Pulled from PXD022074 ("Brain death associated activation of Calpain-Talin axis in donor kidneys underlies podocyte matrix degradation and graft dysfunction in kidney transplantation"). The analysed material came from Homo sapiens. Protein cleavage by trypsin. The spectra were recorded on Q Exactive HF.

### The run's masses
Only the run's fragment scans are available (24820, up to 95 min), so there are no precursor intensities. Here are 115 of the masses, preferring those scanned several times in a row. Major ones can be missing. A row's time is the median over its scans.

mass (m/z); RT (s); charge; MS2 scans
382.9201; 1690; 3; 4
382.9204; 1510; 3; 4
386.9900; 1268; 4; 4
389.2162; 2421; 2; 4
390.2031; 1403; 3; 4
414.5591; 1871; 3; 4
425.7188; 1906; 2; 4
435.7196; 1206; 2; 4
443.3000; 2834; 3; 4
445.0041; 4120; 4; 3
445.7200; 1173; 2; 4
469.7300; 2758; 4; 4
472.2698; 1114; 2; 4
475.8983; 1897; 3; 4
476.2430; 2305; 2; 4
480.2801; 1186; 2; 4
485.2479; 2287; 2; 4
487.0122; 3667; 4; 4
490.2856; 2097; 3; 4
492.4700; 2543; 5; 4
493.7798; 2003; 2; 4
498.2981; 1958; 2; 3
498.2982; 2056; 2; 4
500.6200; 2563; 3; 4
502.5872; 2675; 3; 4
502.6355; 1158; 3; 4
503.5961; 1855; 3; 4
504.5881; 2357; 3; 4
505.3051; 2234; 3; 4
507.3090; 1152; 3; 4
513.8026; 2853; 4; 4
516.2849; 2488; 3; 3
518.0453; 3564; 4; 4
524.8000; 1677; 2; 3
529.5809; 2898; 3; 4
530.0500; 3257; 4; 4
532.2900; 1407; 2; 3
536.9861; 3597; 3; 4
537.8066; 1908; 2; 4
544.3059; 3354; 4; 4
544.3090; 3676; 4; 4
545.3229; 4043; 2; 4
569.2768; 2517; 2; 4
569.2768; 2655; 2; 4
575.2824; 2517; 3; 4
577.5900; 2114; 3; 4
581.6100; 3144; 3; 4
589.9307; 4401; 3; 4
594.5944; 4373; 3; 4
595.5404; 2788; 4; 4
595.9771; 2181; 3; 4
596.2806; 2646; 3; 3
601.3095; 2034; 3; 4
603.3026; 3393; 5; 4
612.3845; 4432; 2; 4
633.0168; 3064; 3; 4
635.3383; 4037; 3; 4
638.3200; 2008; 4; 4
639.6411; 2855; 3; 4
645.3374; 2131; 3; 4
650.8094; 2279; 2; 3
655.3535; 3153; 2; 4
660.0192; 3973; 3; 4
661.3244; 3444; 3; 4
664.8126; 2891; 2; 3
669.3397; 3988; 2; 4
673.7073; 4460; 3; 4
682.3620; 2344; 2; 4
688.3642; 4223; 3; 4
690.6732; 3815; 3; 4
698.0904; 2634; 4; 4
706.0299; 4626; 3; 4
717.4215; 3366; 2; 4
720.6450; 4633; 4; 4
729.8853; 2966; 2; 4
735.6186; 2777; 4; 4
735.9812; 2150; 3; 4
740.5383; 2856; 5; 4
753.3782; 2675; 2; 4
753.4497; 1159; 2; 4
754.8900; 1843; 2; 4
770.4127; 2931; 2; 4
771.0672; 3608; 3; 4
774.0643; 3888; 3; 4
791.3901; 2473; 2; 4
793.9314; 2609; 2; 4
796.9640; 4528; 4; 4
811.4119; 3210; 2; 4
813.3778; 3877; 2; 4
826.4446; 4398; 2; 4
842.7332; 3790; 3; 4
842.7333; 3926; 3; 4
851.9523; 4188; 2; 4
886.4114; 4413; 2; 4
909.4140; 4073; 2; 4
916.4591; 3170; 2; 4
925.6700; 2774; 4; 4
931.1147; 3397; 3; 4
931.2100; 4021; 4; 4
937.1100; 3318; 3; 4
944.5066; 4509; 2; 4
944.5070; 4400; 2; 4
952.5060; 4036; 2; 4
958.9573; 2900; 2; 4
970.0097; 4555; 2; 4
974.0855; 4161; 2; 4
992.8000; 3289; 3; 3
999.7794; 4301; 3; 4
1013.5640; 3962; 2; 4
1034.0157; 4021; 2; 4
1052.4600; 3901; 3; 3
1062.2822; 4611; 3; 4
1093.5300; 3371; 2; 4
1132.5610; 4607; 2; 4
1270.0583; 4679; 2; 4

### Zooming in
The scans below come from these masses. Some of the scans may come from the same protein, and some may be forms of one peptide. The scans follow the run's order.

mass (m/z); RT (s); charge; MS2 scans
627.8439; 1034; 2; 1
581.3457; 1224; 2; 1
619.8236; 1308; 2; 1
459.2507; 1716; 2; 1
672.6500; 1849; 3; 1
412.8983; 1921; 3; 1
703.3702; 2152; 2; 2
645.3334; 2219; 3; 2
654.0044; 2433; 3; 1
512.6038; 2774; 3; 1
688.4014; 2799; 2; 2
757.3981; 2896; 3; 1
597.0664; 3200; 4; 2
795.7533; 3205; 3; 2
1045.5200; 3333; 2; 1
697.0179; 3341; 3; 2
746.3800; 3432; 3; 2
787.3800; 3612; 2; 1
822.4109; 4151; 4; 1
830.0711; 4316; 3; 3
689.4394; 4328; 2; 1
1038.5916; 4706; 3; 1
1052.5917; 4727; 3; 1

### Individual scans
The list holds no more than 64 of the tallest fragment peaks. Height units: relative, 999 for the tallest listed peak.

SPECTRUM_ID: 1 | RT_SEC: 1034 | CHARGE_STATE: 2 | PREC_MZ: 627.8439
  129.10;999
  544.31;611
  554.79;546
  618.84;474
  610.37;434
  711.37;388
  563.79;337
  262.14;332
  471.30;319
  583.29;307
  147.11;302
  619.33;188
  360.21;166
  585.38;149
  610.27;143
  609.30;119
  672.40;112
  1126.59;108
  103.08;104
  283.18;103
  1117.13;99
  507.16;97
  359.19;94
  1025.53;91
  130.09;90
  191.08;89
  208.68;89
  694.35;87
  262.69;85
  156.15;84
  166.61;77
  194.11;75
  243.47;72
Sequences that fit:
* KTESHKPGKN[+0.9840]K	99%
From: Histone H2A type 2-B (H2AC21, Q8IUE6)
Peak labels:
129.10,y1-H2O
130.09,y1-NH3
147.11,y1
262.14,y2
283.18,KPG internal
359.19,b3
544.31,y5
554.79,b10(2+)
563.79,y10(2+)
583.29,b5
618.84,p-H2O(2+)
619.33,p-NH3(2+)
672.40,y6
694.35,b6-NH3
711.37,b6
1025.53,y9
1126.59,y10

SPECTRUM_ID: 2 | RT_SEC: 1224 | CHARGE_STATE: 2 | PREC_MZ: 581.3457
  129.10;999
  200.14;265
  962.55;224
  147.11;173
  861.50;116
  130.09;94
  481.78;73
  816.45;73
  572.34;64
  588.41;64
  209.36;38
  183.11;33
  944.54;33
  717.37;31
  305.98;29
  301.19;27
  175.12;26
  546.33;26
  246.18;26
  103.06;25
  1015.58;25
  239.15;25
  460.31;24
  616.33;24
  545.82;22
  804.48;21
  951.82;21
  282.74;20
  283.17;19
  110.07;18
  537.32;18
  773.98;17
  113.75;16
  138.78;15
Sequences that fit:
* AKTGTDKTLVK	99%
From: Coactosin-like protein (COTL1, Q14019)
Peak labels:
129.10,y1-H2O
130.09,y1-NH3
147.11,y1
183.11,b2-NH3
200.14,b2
246.18,y2
283.17,b3-H2O
301.19,b3
460.31,y4
481.78,y9(2+)
537.32,y10-NH3(2+)
545.82,y10(2+)
572.34,p-H2O(2+)
588.41,y5
804.48,y7
861.50,y8
944.54,y9-H2O
962.55,y9
1015.58,b10

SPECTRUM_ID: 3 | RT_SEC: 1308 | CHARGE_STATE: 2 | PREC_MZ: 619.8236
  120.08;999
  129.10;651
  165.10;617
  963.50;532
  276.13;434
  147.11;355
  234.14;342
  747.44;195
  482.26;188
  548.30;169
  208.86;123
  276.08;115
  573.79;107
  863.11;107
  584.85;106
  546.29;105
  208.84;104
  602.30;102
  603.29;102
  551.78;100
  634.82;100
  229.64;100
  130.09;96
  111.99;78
Sequences that fit:
* FQSEKAAGSVSK	99%
From: Mitochondrial fission 1 protein (FIS1, Q9Y3D6)
Peak labels:
120.08,Imm-F
129.10,y1-H2O
130.09,y1-NH3
147.11,y1
234.14,y2
276.13,b2
482.26,y10(2+)
546.29,y11(2+)
548.30,y6
602.30,b5-H2O
603.29,b5-NH3
747.44,y8
963.50,y10

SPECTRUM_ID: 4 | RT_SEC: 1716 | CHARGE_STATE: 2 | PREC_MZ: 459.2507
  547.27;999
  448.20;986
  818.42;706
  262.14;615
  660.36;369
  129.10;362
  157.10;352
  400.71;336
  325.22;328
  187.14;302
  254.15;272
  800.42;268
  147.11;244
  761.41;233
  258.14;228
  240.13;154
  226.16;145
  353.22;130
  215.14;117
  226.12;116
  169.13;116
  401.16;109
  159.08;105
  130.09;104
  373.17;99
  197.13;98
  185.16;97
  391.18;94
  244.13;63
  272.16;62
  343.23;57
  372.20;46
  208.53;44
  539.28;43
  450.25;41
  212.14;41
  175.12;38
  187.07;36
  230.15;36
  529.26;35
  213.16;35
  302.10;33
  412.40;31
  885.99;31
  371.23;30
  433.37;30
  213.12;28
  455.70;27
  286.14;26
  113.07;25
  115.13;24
Sequences that fit:
* VGTLVGEDK	99%
From: NADH dehydrogenase [ubiquinone] 1 alpha subcomplex subunit 12 (NDUFA12, Q9UI09)
Peak labels:
129.10,a2
130.09,y1-NH3
147.11,y1
157.10,b2
159.08,GT internal
185.16,LV-CO internal
187.07,GE internal
187.14,TL-CO internal
197.13,TL-H2O internal
213.16,LV internal
215.14,TL internal
230.15,a3
240.13,b3-H2O
244.13,y2-H2O
254.15,GTL-H2O internal
258.14,b3
262.14,y2
272.16,GTL internal
286.14,VGE internal
302.10,GED internal
343.23,a4
353.22,b4-H2O
371.23,b4
372.20,y7-H2O(2+)
373.17,y3-H2O
391.18,y3
400.71,y8-H2O(2+)
401.16,VGED internal
448.20,y4
450.25,p-H2O(2+)
529.26,y5-H2O
547.27,y5
660.36,y6
761.41,y7
800.42,y8-H2O
818.42,y8

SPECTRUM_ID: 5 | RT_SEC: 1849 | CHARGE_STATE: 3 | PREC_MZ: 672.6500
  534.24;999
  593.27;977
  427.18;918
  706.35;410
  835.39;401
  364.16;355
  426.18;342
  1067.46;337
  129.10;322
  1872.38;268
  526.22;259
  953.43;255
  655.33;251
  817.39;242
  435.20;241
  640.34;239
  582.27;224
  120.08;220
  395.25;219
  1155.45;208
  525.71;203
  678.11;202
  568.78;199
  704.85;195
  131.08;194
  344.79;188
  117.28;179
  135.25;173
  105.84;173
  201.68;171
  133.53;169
Sequences that fit: none found

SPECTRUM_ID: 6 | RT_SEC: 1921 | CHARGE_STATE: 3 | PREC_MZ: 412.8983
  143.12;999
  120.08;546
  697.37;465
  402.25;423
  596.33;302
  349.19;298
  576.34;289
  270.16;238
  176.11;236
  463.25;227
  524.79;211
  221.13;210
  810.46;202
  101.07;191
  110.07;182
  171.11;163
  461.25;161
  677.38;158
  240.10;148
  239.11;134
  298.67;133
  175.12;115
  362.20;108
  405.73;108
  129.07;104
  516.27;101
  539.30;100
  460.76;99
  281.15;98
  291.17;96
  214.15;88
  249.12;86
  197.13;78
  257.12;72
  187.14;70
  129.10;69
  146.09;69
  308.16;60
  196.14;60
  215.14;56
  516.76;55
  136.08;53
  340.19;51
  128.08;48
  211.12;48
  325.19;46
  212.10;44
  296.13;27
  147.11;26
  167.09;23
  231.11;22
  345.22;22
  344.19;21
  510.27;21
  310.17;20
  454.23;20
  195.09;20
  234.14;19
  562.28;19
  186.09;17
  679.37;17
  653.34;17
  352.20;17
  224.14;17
Sequences that fit:
* GLQQITGHGGLR	99%
From: NADH dehydrogenase [ubiquinone] 1 alpha subcomplex subunit 12 (NDUFA12, Q9UI09)
Peak labels:
101.07,Imm-Q
110.07,Imm-H
143.12,a2
167.09,GH-CO internal
171.11,b2
175.12,y1
187.14,IT-CO internal
195.09,GH internal
197.13,IT-H2O internal
215.14,IT internal
257.12,QQ internal
270.16,y5(2+)
296.13,TGH internal
298.67,y6(2+)
340.19,y7-H2O(2+)
345.22,y3
349.19,y7(2+)
402.25,y4
405.73,y8(2+)
460.76,y9-H2O(2+)
461.25,y9-NH3(2+)
524.79,y10-H2O(2+)
539.30,y5
596.33,y6
679.37,y7-H2O
697.37,y7
810.46,y8

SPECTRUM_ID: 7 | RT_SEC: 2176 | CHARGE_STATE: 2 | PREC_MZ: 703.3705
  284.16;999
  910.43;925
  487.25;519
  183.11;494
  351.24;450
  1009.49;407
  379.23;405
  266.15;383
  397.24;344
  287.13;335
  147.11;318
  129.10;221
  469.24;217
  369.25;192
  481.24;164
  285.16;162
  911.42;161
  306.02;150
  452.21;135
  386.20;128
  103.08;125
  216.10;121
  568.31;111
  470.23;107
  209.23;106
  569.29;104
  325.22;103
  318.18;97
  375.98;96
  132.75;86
Sequences that fit:
* [+26.0157]-VGTLVGEDKYGNK	85%
From: NADH dehydrogenase [ubiquinone] 1 alpha subcomplex subunit 12 (NDUFA12, Q9UI09)
Peak labels:
129.10,y1-H2O
147.11,y1
183.11,b2
266.15,b3-H2O
284.16,b3
318.18,y3
369.25,a4
379.23,b4-H2O
397.24,b4
481.24,y4
910.43,y8
1009.49,y9

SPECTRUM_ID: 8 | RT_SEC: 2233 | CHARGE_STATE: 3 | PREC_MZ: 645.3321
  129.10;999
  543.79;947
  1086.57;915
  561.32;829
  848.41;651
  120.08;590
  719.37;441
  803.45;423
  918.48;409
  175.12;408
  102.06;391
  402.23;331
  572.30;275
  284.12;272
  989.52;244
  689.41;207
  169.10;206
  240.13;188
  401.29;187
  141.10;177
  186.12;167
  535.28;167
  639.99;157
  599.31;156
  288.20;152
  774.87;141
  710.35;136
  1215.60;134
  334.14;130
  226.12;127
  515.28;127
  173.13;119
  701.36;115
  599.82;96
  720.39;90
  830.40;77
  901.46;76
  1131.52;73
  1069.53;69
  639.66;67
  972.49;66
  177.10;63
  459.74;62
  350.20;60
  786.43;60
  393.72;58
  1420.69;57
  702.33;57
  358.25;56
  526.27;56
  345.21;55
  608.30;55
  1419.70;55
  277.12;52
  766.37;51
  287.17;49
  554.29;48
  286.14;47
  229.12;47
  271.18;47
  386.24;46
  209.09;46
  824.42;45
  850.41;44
Sequences that fit:
* KGTVEGFEPADNKC[+57.0215]LLR	99%
From: Signal recognition particle 14 kDa protein (SRP14, P37108)
Peak labels:
102.06,Imm-E
120.08,Imm-F
169.10,b2-NH3
175.12,y1
186.12,b2
229.12,VE internal
271.18,y2-NH3
277.12,FE internal
284.12,PAD internal
286.14,VEG internal
287.17,b3
288.20,y2
334.14,EGF internal
345.21,y5(2+)
358.25,a4
386.24,b4
393.72,y6-NH3(2+)
401.29,y3
402.23,y6(2+)
459.74,y7(2+)
515.28,b5
535.28,y9-NH3(2+)
543.79,y9(2+)
554.29,b6-H2O
561.32,y4
572.30,b6
599.31,y10-H2O(2+)
608.30,y10(2+)
639.66,p-NH3(3+)
689.41,y5
701.36,b7-H2O
702.33,b7-NH3
710.35,y12(2+)
719.37,b7
766.37,y13-NH3(2+)
774.87,y13(2+)
786.43,y6-NH3
803.45,y6
824.42,y14(2+)
830.40,b8-H2O
848.41,b8
901.46,y7-NH3
918.48,y7
972.49,y8-NH3
989.52,y8
1069.53,y9-NH3
1086.57,y9
1131.52,b11
1215.60,y10
1419.70,y12

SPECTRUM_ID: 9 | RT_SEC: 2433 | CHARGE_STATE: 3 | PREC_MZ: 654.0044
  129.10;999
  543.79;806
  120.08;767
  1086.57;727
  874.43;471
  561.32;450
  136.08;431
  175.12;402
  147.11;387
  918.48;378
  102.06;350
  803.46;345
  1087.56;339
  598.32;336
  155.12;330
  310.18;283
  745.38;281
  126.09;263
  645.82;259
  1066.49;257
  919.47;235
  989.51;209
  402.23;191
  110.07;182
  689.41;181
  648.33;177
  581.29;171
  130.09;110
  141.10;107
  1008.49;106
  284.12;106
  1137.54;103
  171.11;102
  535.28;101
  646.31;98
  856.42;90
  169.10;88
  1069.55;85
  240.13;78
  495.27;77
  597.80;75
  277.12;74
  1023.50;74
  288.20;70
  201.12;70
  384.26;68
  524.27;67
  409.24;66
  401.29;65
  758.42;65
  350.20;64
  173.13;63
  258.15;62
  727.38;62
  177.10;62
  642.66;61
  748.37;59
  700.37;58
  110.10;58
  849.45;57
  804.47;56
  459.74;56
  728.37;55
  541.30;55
Relative to scan 8, this peptide measures about 26.02 Da heavier. Recurring here: scan 8's y5, y6, y6(2+), y7, y7(2+), y8, y9 and y9(2+). Moved by the same mass: that scan's b5 to 541.30, b6 to 598.32, b7 to 745.38, b8 to 874.43.
Sequences that fit:
* [+26.0157]-KGTVEGFEPADNKC[+57.0215]LLR	70%
From: Signal recognition particle 14 kDa protein (SRP14, P37108), if the peptide is right
Peak labels:
102.06,Imm-E
120.08,Imm-F
141.10,PA-CO internal
155.12,b1
169.10,PA internal
173.13,TV-CO internal
175.12,y1
201.12,TV internal
240.13,GTV-H2O internal
258.15,GTV internal
277.12,FE internal
284.12,PAD internal
288.20,y2
384.26,y3-NH3
401.29,y3
402.23,y6(2+)
459.74,y7(2+)
495.27,y8(2+)
524.27,b5-NH3
535.28,y9-NH3(2+)
541.30,b5
543.79,y9(2+)
561.32,y4
581.29,b6-NH3
598.32,b6
648.33,p-NH3(3+)
689.41,y5
727.38,b7-H2O
728.37,b7-NH3
745.38,b7
803.46,y6
856.42,b8-H2O
874.43,b8
918.48,y7
989.51,y8
1069.55,y9-NH3
1086.57,y9

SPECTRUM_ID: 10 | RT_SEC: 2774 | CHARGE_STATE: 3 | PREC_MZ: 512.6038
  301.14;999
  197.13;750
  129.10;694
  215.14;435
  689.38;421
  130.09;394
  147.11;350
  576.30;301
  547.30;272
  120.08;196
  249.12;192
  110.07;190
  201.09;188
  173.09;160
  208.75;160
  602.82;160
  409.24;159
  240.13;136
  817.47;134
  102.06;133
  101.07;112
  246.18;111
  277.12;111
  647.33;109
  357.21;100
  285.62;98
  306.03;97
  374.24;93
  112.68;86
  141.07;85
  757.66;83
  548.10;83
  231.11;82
Sequences that fit:
* ELAEFEKLSDQVK	99%
From: Thialysine N-epsilon-acetyltransferase (SAT2, Q96F10)
Peak labels:
101.07,Imm-Q
102.06,a1
120.08,Imm-F
129.10,y1-H2O
130.09,y1-NH3
147.11,y1
173.09,AE-CO internal
201.09,AE internal
215.14,a2
246.18,y2
249.12,EF-CO internal
277.12,EF internal
357.21,y3-NH3
374.24,y3
409.24,y7(2+)
547.30,y9(2+)
576.30,y5
602.82,y10-H2O(2+)
647.33,y11(2+)
689.38,y6
817.47,y7

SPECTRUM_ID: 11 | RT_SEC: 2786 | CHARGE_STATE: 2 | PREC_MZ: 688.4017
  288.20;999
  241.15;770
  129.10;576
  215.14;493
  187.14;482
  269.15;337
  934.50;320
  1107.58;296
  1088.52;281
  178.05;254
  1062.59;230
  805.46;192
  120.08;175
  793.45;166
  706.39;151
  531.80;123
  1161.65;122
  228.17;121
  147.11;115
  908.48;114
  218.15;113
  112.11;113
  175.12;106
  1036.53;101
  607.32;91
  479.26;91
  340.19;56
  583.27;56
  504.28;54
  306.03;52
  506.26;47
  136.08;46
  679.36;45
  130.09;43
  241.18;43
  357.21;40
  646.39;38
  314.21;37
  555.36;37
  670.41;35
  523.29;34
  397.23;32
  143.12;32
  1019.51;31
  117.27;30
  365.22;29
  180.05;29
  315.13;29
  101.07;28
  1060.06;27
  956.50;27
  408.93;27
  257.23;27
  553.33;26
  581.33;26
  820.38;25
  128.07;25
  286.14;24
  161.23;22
Sequences that fit:
* TLVKEVVQNFAK	99%
From: Coactosin-like protein (COTL1, Q14019)
Peak labels:
101.07,Imm-Q
120.08,Imm-F
129.10,y1-H2O
130.09,y1-NH3
147.11,y1
187.14,a2
215.14,b2
218.15,y2
314.21,b3
357.21,VKE internal
365.22,y3
479.26,y4
523.29,y9-NH3(2+)
531.80,y9(2+)
553.33,b5-H2O
581.33,y10(2+)
607.32,y5
670.41,b6
706.39,y6
805.46,y7
934.50,y8
1062.59,y9

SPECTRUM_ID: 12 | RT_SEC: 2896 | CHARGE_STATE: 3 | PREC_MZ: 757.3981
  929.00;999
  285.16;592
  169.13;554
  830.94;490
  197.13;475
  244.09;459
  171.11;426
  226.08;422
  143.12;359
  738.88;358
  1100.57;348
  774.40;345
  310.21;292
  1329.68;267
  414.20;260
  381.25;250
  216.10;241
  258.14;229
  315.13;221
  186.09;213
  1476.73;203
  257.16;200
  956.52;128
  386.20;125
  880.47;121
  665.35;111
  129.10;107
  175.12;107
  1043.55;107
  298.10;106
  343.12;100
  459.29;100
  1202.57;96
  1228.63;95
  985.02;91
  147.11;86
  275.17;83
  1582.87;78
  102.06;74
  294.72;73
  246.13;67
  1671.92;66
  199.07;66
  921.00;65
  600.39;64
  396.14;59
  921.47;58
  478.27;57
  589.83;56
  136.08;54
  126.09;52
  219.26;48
Sequences that fit:
* VANEPVLAFTQGSPERDALQK	99%
From: Delta-1-pyrroline-5-carboxylate dehydrogenase, mitochondrial (ALDH4A1, P30038)
Peak labels:
102.06,Imm-E
129.10,y1-H2O
143.12,a2
147.11,y1
169.13,PV-CO internal
171.11,b2
186.09,AN internal
197.13,PV internal
216.10,NE-CO internal
226.08,NE-H2O internal
244.09,NE internal
257.16,a3
258.14,y2-NH3
275.17,y2
285.16,b3
310.21,PVL internal
315.13,ANE internal
381.25,PVLA internal
386.20,a4
414.20,b4
459.29,y4
665.35,y12(2+)
738.88,y13(2+)
774.40,y14(2+)
830.94,y15(2+)
880.47,y16(2+)
929.00,y17(2+)
956.52,y8
985.02,y18-NH3(2+)
1043.55,y9
1100.57,y10
1228.63,y11
1329.68,y12
1476.73,y13

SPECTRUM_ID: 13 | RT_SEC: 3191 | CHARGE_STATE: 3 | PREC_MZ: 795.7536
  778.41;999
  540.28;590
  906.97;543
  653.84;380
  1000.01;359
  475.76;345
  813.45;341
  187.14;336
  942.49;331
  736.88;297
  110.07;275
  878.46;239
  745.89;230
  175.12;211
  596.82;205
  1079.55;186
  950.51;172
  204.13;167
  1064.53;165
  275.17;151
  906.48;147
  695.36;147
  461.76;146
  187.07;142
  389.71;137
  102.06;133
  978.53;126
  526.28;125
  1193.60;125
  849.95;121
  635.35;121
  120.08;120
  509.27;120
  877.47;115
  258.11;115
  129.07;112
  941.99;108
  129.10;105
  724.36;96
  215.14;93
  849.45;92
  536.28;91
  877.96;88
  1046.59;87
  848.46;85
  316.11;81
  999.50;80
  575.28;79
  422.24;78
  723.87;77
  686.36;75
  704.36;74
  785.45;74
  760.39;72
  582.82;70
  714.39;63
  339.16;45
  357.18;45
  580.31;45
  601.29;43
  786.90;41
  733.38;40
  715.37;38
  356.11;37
Sequences that fit:
* TIDDRIVHELNTTVPTASFAGK	99%
From: Protein MIX23 (MIX23, Q4VC31)
Peak labels:
102.06,Imm-E
110.07,Imm-H
120.08,Imm-F
129.07,AG internal
129.10,y1-H2O
187.14,a2
204.13,y2
215.14,b2
275.17,y3
339.16,ELN-H2O internal
357.18,ELN internal
389.71,y8(2+)
422.24,y4
475.76,b8(2+)
509.27,y5
540.28,b9(2+)
575.28,PTASFA internal
580.31,y6
596.82,b10(2+)
601.29,b5
653.84,b11(2+)
695.36,b12-H2O(2+)
704.36,b12(2+)
714.39,b6
745.89,b13-H2O(2+)
760.39,y8-H2O
778.41,y8
785.45,a7
786.90,y15(2+)
813.45,b7
877.47,y9
950.51,b8
978.53,y10
1079.55,b9
1193.60,y12

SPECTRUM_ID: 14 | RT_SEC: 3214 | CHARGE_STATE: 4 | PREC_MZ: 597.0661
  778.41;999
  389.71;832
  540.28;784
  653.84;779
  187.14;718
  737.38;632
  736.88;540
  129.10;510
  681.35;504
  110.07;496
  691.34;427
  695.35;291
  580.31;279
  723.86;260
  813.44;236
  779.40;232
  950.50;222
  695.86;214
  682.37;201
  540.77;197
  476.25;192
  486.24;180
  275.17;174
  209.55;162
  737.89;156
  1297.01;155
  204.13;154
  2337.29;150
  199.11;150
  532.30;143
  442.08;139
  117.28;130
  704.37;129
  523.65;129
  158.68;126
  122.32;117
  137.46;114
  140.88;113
The same neutral mass as scan 13, in a different charge state and at about the same time. Recurring here: scan 13's b9(2+), b11(2+), b12(2+), y2, y3, y6, y8 and y8(2+).
Sequences that fit:
* TIDDRIVHELNTTVPTASFAGK	90%
From: Protein MIX23 (MIX23, Q4VC31)
Peak labels:
110.07,Imm-H
129.10,y1-H2O
187.14,a2
199.11,PT internal
204.13,y2
275.17,y3
389.71,y8(2+)
540.28,b9(2+)
580.31,y6
653.84,b11(2+)
681.35,y7
695.35,b12-H2O(2+)
704.37,b12(2+)
778.41,y8
813.44,b7
950.50,b8

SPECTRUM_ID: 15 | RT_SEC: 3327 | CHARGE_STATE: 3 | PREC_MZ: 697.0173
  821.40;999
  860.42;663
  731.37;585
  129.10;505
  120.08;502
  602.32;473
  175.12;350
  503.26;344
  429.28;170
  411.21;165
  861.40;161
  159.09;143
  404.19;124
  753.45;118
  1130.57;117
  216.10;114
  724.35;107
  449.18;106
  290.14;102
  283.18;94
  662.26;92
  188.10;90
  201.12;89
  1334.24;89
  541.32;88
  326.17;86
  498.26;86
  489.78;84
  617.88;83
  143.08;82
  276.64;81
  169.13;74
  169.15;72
Sequences that fit:
* LKWMQSELNVEEVVNDR	98%
From: Protein MIX23 (MIX23, Q4VC31)
Peak labels:
159.09,Imm-W
175.12,y1
188.10,QS-CO internal
216.10,QS internal
290.14,y2
404.19,y3
503.26,y4
602.32,y5
731.37,y6
860.42,y7
1130.57,b9

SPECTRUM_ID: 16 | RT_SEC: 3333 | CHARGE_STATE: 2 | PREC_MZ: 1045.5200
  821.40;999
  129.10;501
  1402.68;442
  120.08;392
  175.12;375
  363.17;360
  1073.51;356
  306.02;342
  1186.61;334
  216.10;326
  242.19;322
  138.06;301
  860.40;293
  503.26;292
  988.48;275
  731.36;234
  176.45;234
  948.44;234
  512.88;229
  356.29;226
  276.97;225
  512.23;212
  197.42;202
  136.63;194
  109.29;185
Sequences that fit:
* LKWMQSELNVEEVVNDR at M+1	98%
From: Protein MIX23 (MIX23, Q4VC31)
Peak labels:
175.12,y1
242.19,b2
503.26,y4
731.36,y6
860.40,y7
988.48,y16(2+)
1073.51,y9
1186.61,y10
1402.68,y12

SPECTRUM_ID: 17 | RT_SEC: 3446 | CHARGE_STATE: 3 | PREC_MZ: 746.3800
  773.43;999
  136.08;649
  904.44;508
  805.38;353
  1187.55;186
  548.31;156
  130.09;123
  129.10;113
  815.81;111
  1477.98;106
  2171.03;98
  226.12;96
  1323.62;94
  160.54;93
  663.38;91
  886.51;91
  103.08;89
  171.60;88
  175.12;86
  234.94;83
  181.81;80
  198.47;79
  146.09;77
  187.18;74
Sequences that fit:
* YPDIRIEGENYLPQPIYR at M+1	80%
* YPDIRIEGEN[+0.9840]YLPQPIYR	10%
From: Thioredoxin reductase-like selenoprotein T (SELENOT, P62341)
Peak labels under the best match:
136.08,Imm-Y
175.12,y1
226.12,PQ internal
548.31,y4
773.43,y6
886.51,y7
1187.55,b10

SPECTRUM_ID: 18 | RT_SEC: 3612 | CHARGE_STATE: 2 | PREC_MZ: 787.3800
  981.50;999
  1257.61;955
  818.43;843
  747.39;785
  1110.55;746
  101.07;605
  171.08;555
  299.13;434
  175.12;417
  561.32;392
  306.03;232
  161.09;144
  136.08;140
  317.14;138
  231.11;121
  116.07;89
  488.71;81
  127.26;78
Sequences that fit:
* STQFEYAWC[+71.0371]LVR	70%
From: Mitochondrial fission 1 protein (FIS1, Q9Y3D6), if the peptide is right
Peak labels:
101.07,Imm-Q
136.08,Imm-Y
161.09,a2
171.08,b2-H2O
175.12,y1
299.13,b3-H2O
317.14,b3
561.32,y4
747.39,y5
818.43,y6
981.50,y7
1110.55,y8
1257.61,y9

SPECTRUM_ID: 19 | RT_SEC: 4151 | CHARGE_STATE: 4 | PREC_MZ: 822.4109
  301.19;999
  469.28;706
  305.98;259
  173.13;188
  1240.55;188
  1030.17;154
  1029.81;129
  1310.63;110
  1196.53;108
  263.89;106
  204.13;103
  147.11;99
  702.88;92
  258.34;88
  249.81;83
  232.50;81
Sequences that fit:
* ISEEALRADGFGDNPFYHC[+57.0215]LVAEILPAPGK	60%
From: Thialysine N-epsilon-acetyltransferase (SAT2, Q96F10), if the peptide is right
Peak labels:
147.11,y1
173.13,a2
204.13,y2
301.19,y3
469.28,y5
702.88,y13(2+)

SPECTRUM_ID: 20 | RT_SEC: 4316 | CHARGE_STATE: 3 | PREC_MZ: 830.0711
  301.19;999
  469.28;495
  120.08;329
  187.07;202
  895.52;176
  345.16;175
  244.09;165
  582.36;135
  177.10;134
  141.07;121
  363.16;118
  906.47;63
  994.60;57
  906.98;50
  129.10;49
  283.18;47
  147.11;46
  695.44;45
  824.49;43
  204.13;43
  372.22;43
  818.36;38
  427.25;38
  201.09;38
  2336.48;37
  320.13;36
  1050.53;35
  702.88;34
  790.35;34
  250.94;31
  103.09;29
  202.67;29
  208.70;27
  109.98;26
Sequences that fit:
* ADGFGDNPFYHC[+57.0215]LVAEILPAPGK	99%
From: Thialysine N-epsilon-acetyltransferase (SAT2, Q96F10)
Peak labels:
120.08,Imm-F
129.10,y1-H2O
147.11,y1
187.07,b2
201.09,AE internal
204.13,y2
244.09,b3
283.18,y6-NH3(2+)
301.19,y3
320.13,DGF internal
372.22,y4
427.25,AEIL internal
469.28,y5
582.36,y6
695.44,y7
702.88,y13(2+)
818.36,PFYHC[+57.0215]L internal
824.49,y8
895.52,y9
906.47,y16(2+)
994.60,y10

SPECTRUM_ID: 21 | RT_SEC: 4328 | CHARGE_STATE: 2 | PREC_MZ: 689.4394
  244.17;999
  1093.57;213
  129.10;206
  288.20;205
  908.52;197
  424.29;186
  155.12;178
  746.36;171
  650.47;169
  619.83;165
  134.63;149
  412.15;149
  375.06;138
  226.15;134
Sequences that fit:
* [+26.0157]-KGIVLLEELLPK	35%
From: Mitochondrial fission 1 protein (FIS1, Q9Y3D6), if the peptide is right
Peak labels:
129.10,y1-H2O
155.12,b1
226.15,y2-H2O
244.17,y2
424.29,b4
650.47,b6

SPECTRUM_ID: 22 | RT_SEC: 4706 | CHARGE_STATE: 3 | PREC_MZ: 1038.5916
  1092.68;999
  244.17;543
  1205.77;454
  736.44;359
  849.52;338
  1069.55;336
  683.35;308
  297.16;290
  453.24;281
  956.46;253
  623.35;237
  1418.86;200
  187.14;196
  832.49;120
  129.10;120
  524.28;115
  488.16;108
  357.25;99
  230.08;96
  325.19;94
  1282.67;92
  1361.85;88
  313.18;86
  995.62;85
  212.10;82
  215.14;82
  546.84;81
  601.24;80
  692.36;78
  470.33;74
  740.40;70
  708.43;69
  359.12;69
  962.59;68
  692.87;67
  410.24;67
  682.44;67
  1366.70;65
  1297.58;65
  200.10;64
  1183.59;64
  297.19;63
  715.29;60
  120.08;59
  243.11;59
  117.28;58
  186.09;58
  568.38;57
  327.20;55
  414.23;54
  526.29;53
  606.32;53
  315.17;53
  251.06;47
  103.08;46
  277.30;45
Sequences that fit:
* NDEELNKLLGGVTIAQGGVLPNIQAVLLPK	99%
From: Histone H2A type 2-B (H2AC21, Q8IUE6) (or a close relative)
Peak labels:
129.10,y1-H2O
186.09,QG internal
187.14,TI-CO internal
200.10,AQ internal
212.10,PN internal
215.14,TI internal
230.08,b2
243.11,QGG internal
244.17,y2
313.18,IAQ internal
315.17,GGVT internal
325.19,LPN internal
327.20,LGGV internal
357.25,y3
359.12,b3
414.23,TIAQ internal
453.24,PNIQ internal
470.33,y4
488.16,b4
524.28,PNIQA internal
546.84,y10(2+)
601.24,b5
683.35,b13-H2O(2+)
692.36,b13(2+)
715.29,b6
740.40,b14-NH3(2+)
956.46,b8
995.62,y9
1069.55,b9
1092.68,y10
1183.59,b11
1205.77,y11
1282.67,b12
1361.85,y13
1366.70,b13-NH3
1418.86,y14

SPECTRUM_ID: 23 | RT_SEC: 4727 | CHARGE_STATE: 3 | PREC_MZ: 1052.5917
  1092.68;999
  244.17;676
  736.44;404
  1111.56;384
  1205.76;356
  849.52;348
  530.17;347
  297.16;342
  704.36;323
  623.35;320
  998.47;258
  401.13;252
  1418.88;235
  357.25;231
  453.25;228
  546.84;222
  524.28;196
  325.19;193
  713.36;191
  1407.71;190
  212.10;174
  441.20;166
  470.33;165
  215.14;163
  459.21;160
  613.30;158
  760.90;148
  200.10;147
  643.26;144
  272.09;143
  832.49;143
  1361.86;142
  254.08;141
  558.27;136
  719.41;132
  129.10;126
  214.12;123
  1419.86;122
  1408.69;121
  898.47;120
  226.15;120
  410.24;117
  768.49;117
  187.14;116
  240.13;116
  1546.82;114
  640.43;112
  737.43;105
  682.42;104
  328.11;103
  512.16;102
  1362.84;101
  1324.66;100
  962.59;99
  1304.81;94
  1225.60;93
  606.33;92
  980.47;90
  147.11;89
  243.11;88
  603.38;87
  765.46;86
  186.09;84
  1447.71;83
Compared with scan 22, the neutral mass is about 42.00 Da heavier. The peaks in common include scan 22's y2, y3, y4, y10, y10(2+), y11, y13 and y14. Shifted by that mass: that scan's b3 to 401.13, b4 to 530.17, b5 to 643.26, b8 to 998.47, b9 to 1111.56.
Sequences that fit:
* [+42.0106]-NDEELNKLLGGVTIAQGGVLPNIQAVLLPK	85%
From: Histone H2A type 2-B (H2AC21, Q8IUE6) (or a close relative)
Peak labels:
129.10,y1-H2O
147.11,y1
186.09,QG internal
187.14,TI-CO internal
200.10,AQ internal
212.10,PN internal
214.12,GGV internal
215.14,TI internal
226.15,y2-H2O
243.11,QGG internal
244.17,y2
254.08,b2-H2O
272.09,b2
325.19,LPN internal
357.25,y3
401.13,b3
453.25,PNIQ internal
470.33,y4
512.16,b4-H2O
524.28,PNIQA internal
530.17,b4
546.84,y10(2+)
603.38,y11(2+)
613.30,b11(2+)
623.35,PNIQAV internal
640.43,y6
643.26,b5
704.36,b13-H2O(2+)
713.36,b13(2+)
760.90,b14-H2O(2+)
765.46,y15-NH3(2+)
768.49,y7
980.47,b8-H2O
998.47,b8
1092.68,y10
1111.56,b9
1205.76,y11
1225.60,b11
1304.81,y12
1324.66,b12
1361.86,y13
1407.71,b13-H2O
1408.69,b13-NH3
1418.88,y14

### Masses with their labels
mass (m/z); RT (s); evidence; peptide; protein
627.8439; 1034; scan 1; KTESHKPGKN[+0.9840]K; H2AC21
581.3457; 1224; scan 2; AKTGTDKTLVK; COTL1
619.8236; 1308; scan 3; FQSEKAAGSVSK; FIS1
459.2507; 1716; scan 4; VGTLVGEDK; NDUFA12
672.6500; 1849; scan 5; unknown; -
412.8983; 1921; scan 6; GLQQITGHGGLR; NDUFA12
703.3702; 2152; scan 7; [+26.0157]-VGTLVGEDKYGNK; NDUFA12
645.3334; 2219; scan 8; KGTVEGFEPADNKC[+57.0215]LLR; SRP14
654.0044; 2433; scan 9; [+26.0157]-KGTVEGFEPADNKC[+57.0215]LLR (uncertain); SRP14, if the peptide is right
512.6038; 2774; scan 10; ELAEFEKLSDQVK; SAT2
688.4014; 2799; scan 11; TLVKEVVQNFAK; COTL1
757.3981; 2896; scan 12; VANEPVLAFTQGSPERDALQK; ALDH4A1
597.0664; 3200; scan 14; TIDDRIVHELNTTVPTASFAGK; MIX23
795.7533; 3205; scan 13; TIDDRIVHELNTTVPTASFAGK; MIX23
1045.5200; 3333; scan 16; LKWMQSELNVEEVVNDR at M+1; MIX23
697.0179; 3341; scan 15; LKWMQSELNVEEVVNDR; MIX23
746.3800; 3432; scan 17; YPDIRIEGENYLPQPIYR at M+1 (uncertain); SELENOT
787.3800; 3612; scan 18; STQFEYAWC[+71.0371]LVR (uncertain); FIS1, if the peptide is right
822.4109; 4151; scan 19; ISEEALRADGFGDNPFYHC[+57.0215]LVAEILPAPGK (uncertain); SAT2, if the peptide is right
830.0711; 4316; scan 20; ADGFGDNPFYHC[+57.0215]LVAEILPAPGK; SAT2
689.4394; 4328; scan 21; [+26.0157]-KGIVLLEELLPK (only a guess); FIS1, if the peptide is right
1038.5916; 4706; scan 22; NDEELNKLLGGVTIAQGGVLPNIQAVLLPK; H2AC21 (or a close relative)
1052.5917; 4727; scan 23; [+42.0106]-NDEELNKLLGGVTIAQGGVLPNIQAVLLPK; H2AC21 (or a close relative)

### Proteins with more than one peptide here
- Scans 1, 22 and 23: 2 peptides of Histone H2A type 2-B (H2AC21, Q8IUE6). These scans cover residues 90-130 of its 130 residues. 1 of the peptides could also come from a close relative.
- Scans 2 and 11: 2 peptides of Coactosin-like protein (COTL1, Q14019). These scans cover residues 92-110 of its 142 residues.
- Scans 4, 6 and 7: 3 peptides of NADH dehydrogenase [ubiquinone] 1 alpha subcomplex subunit 12 (NDUFA12, Q9UI09). These scans cover residues 10-21 and 35-47 of its 145 residues.
- Scans 10 and 20: 2 peptides of Thialysine N-epsilon-acetyltransferase (SAT2, Q96F10). These scans cover residues 23-35 and 43-65 of its 170 residues. Scan 19 may belong here too.
- Scans 13, 14, 15 and 16: 2 peptides of Protein MIX23 (MIX23, Q4VC31). These scans cover residues 25-46 and 109-125 of its 144 residues.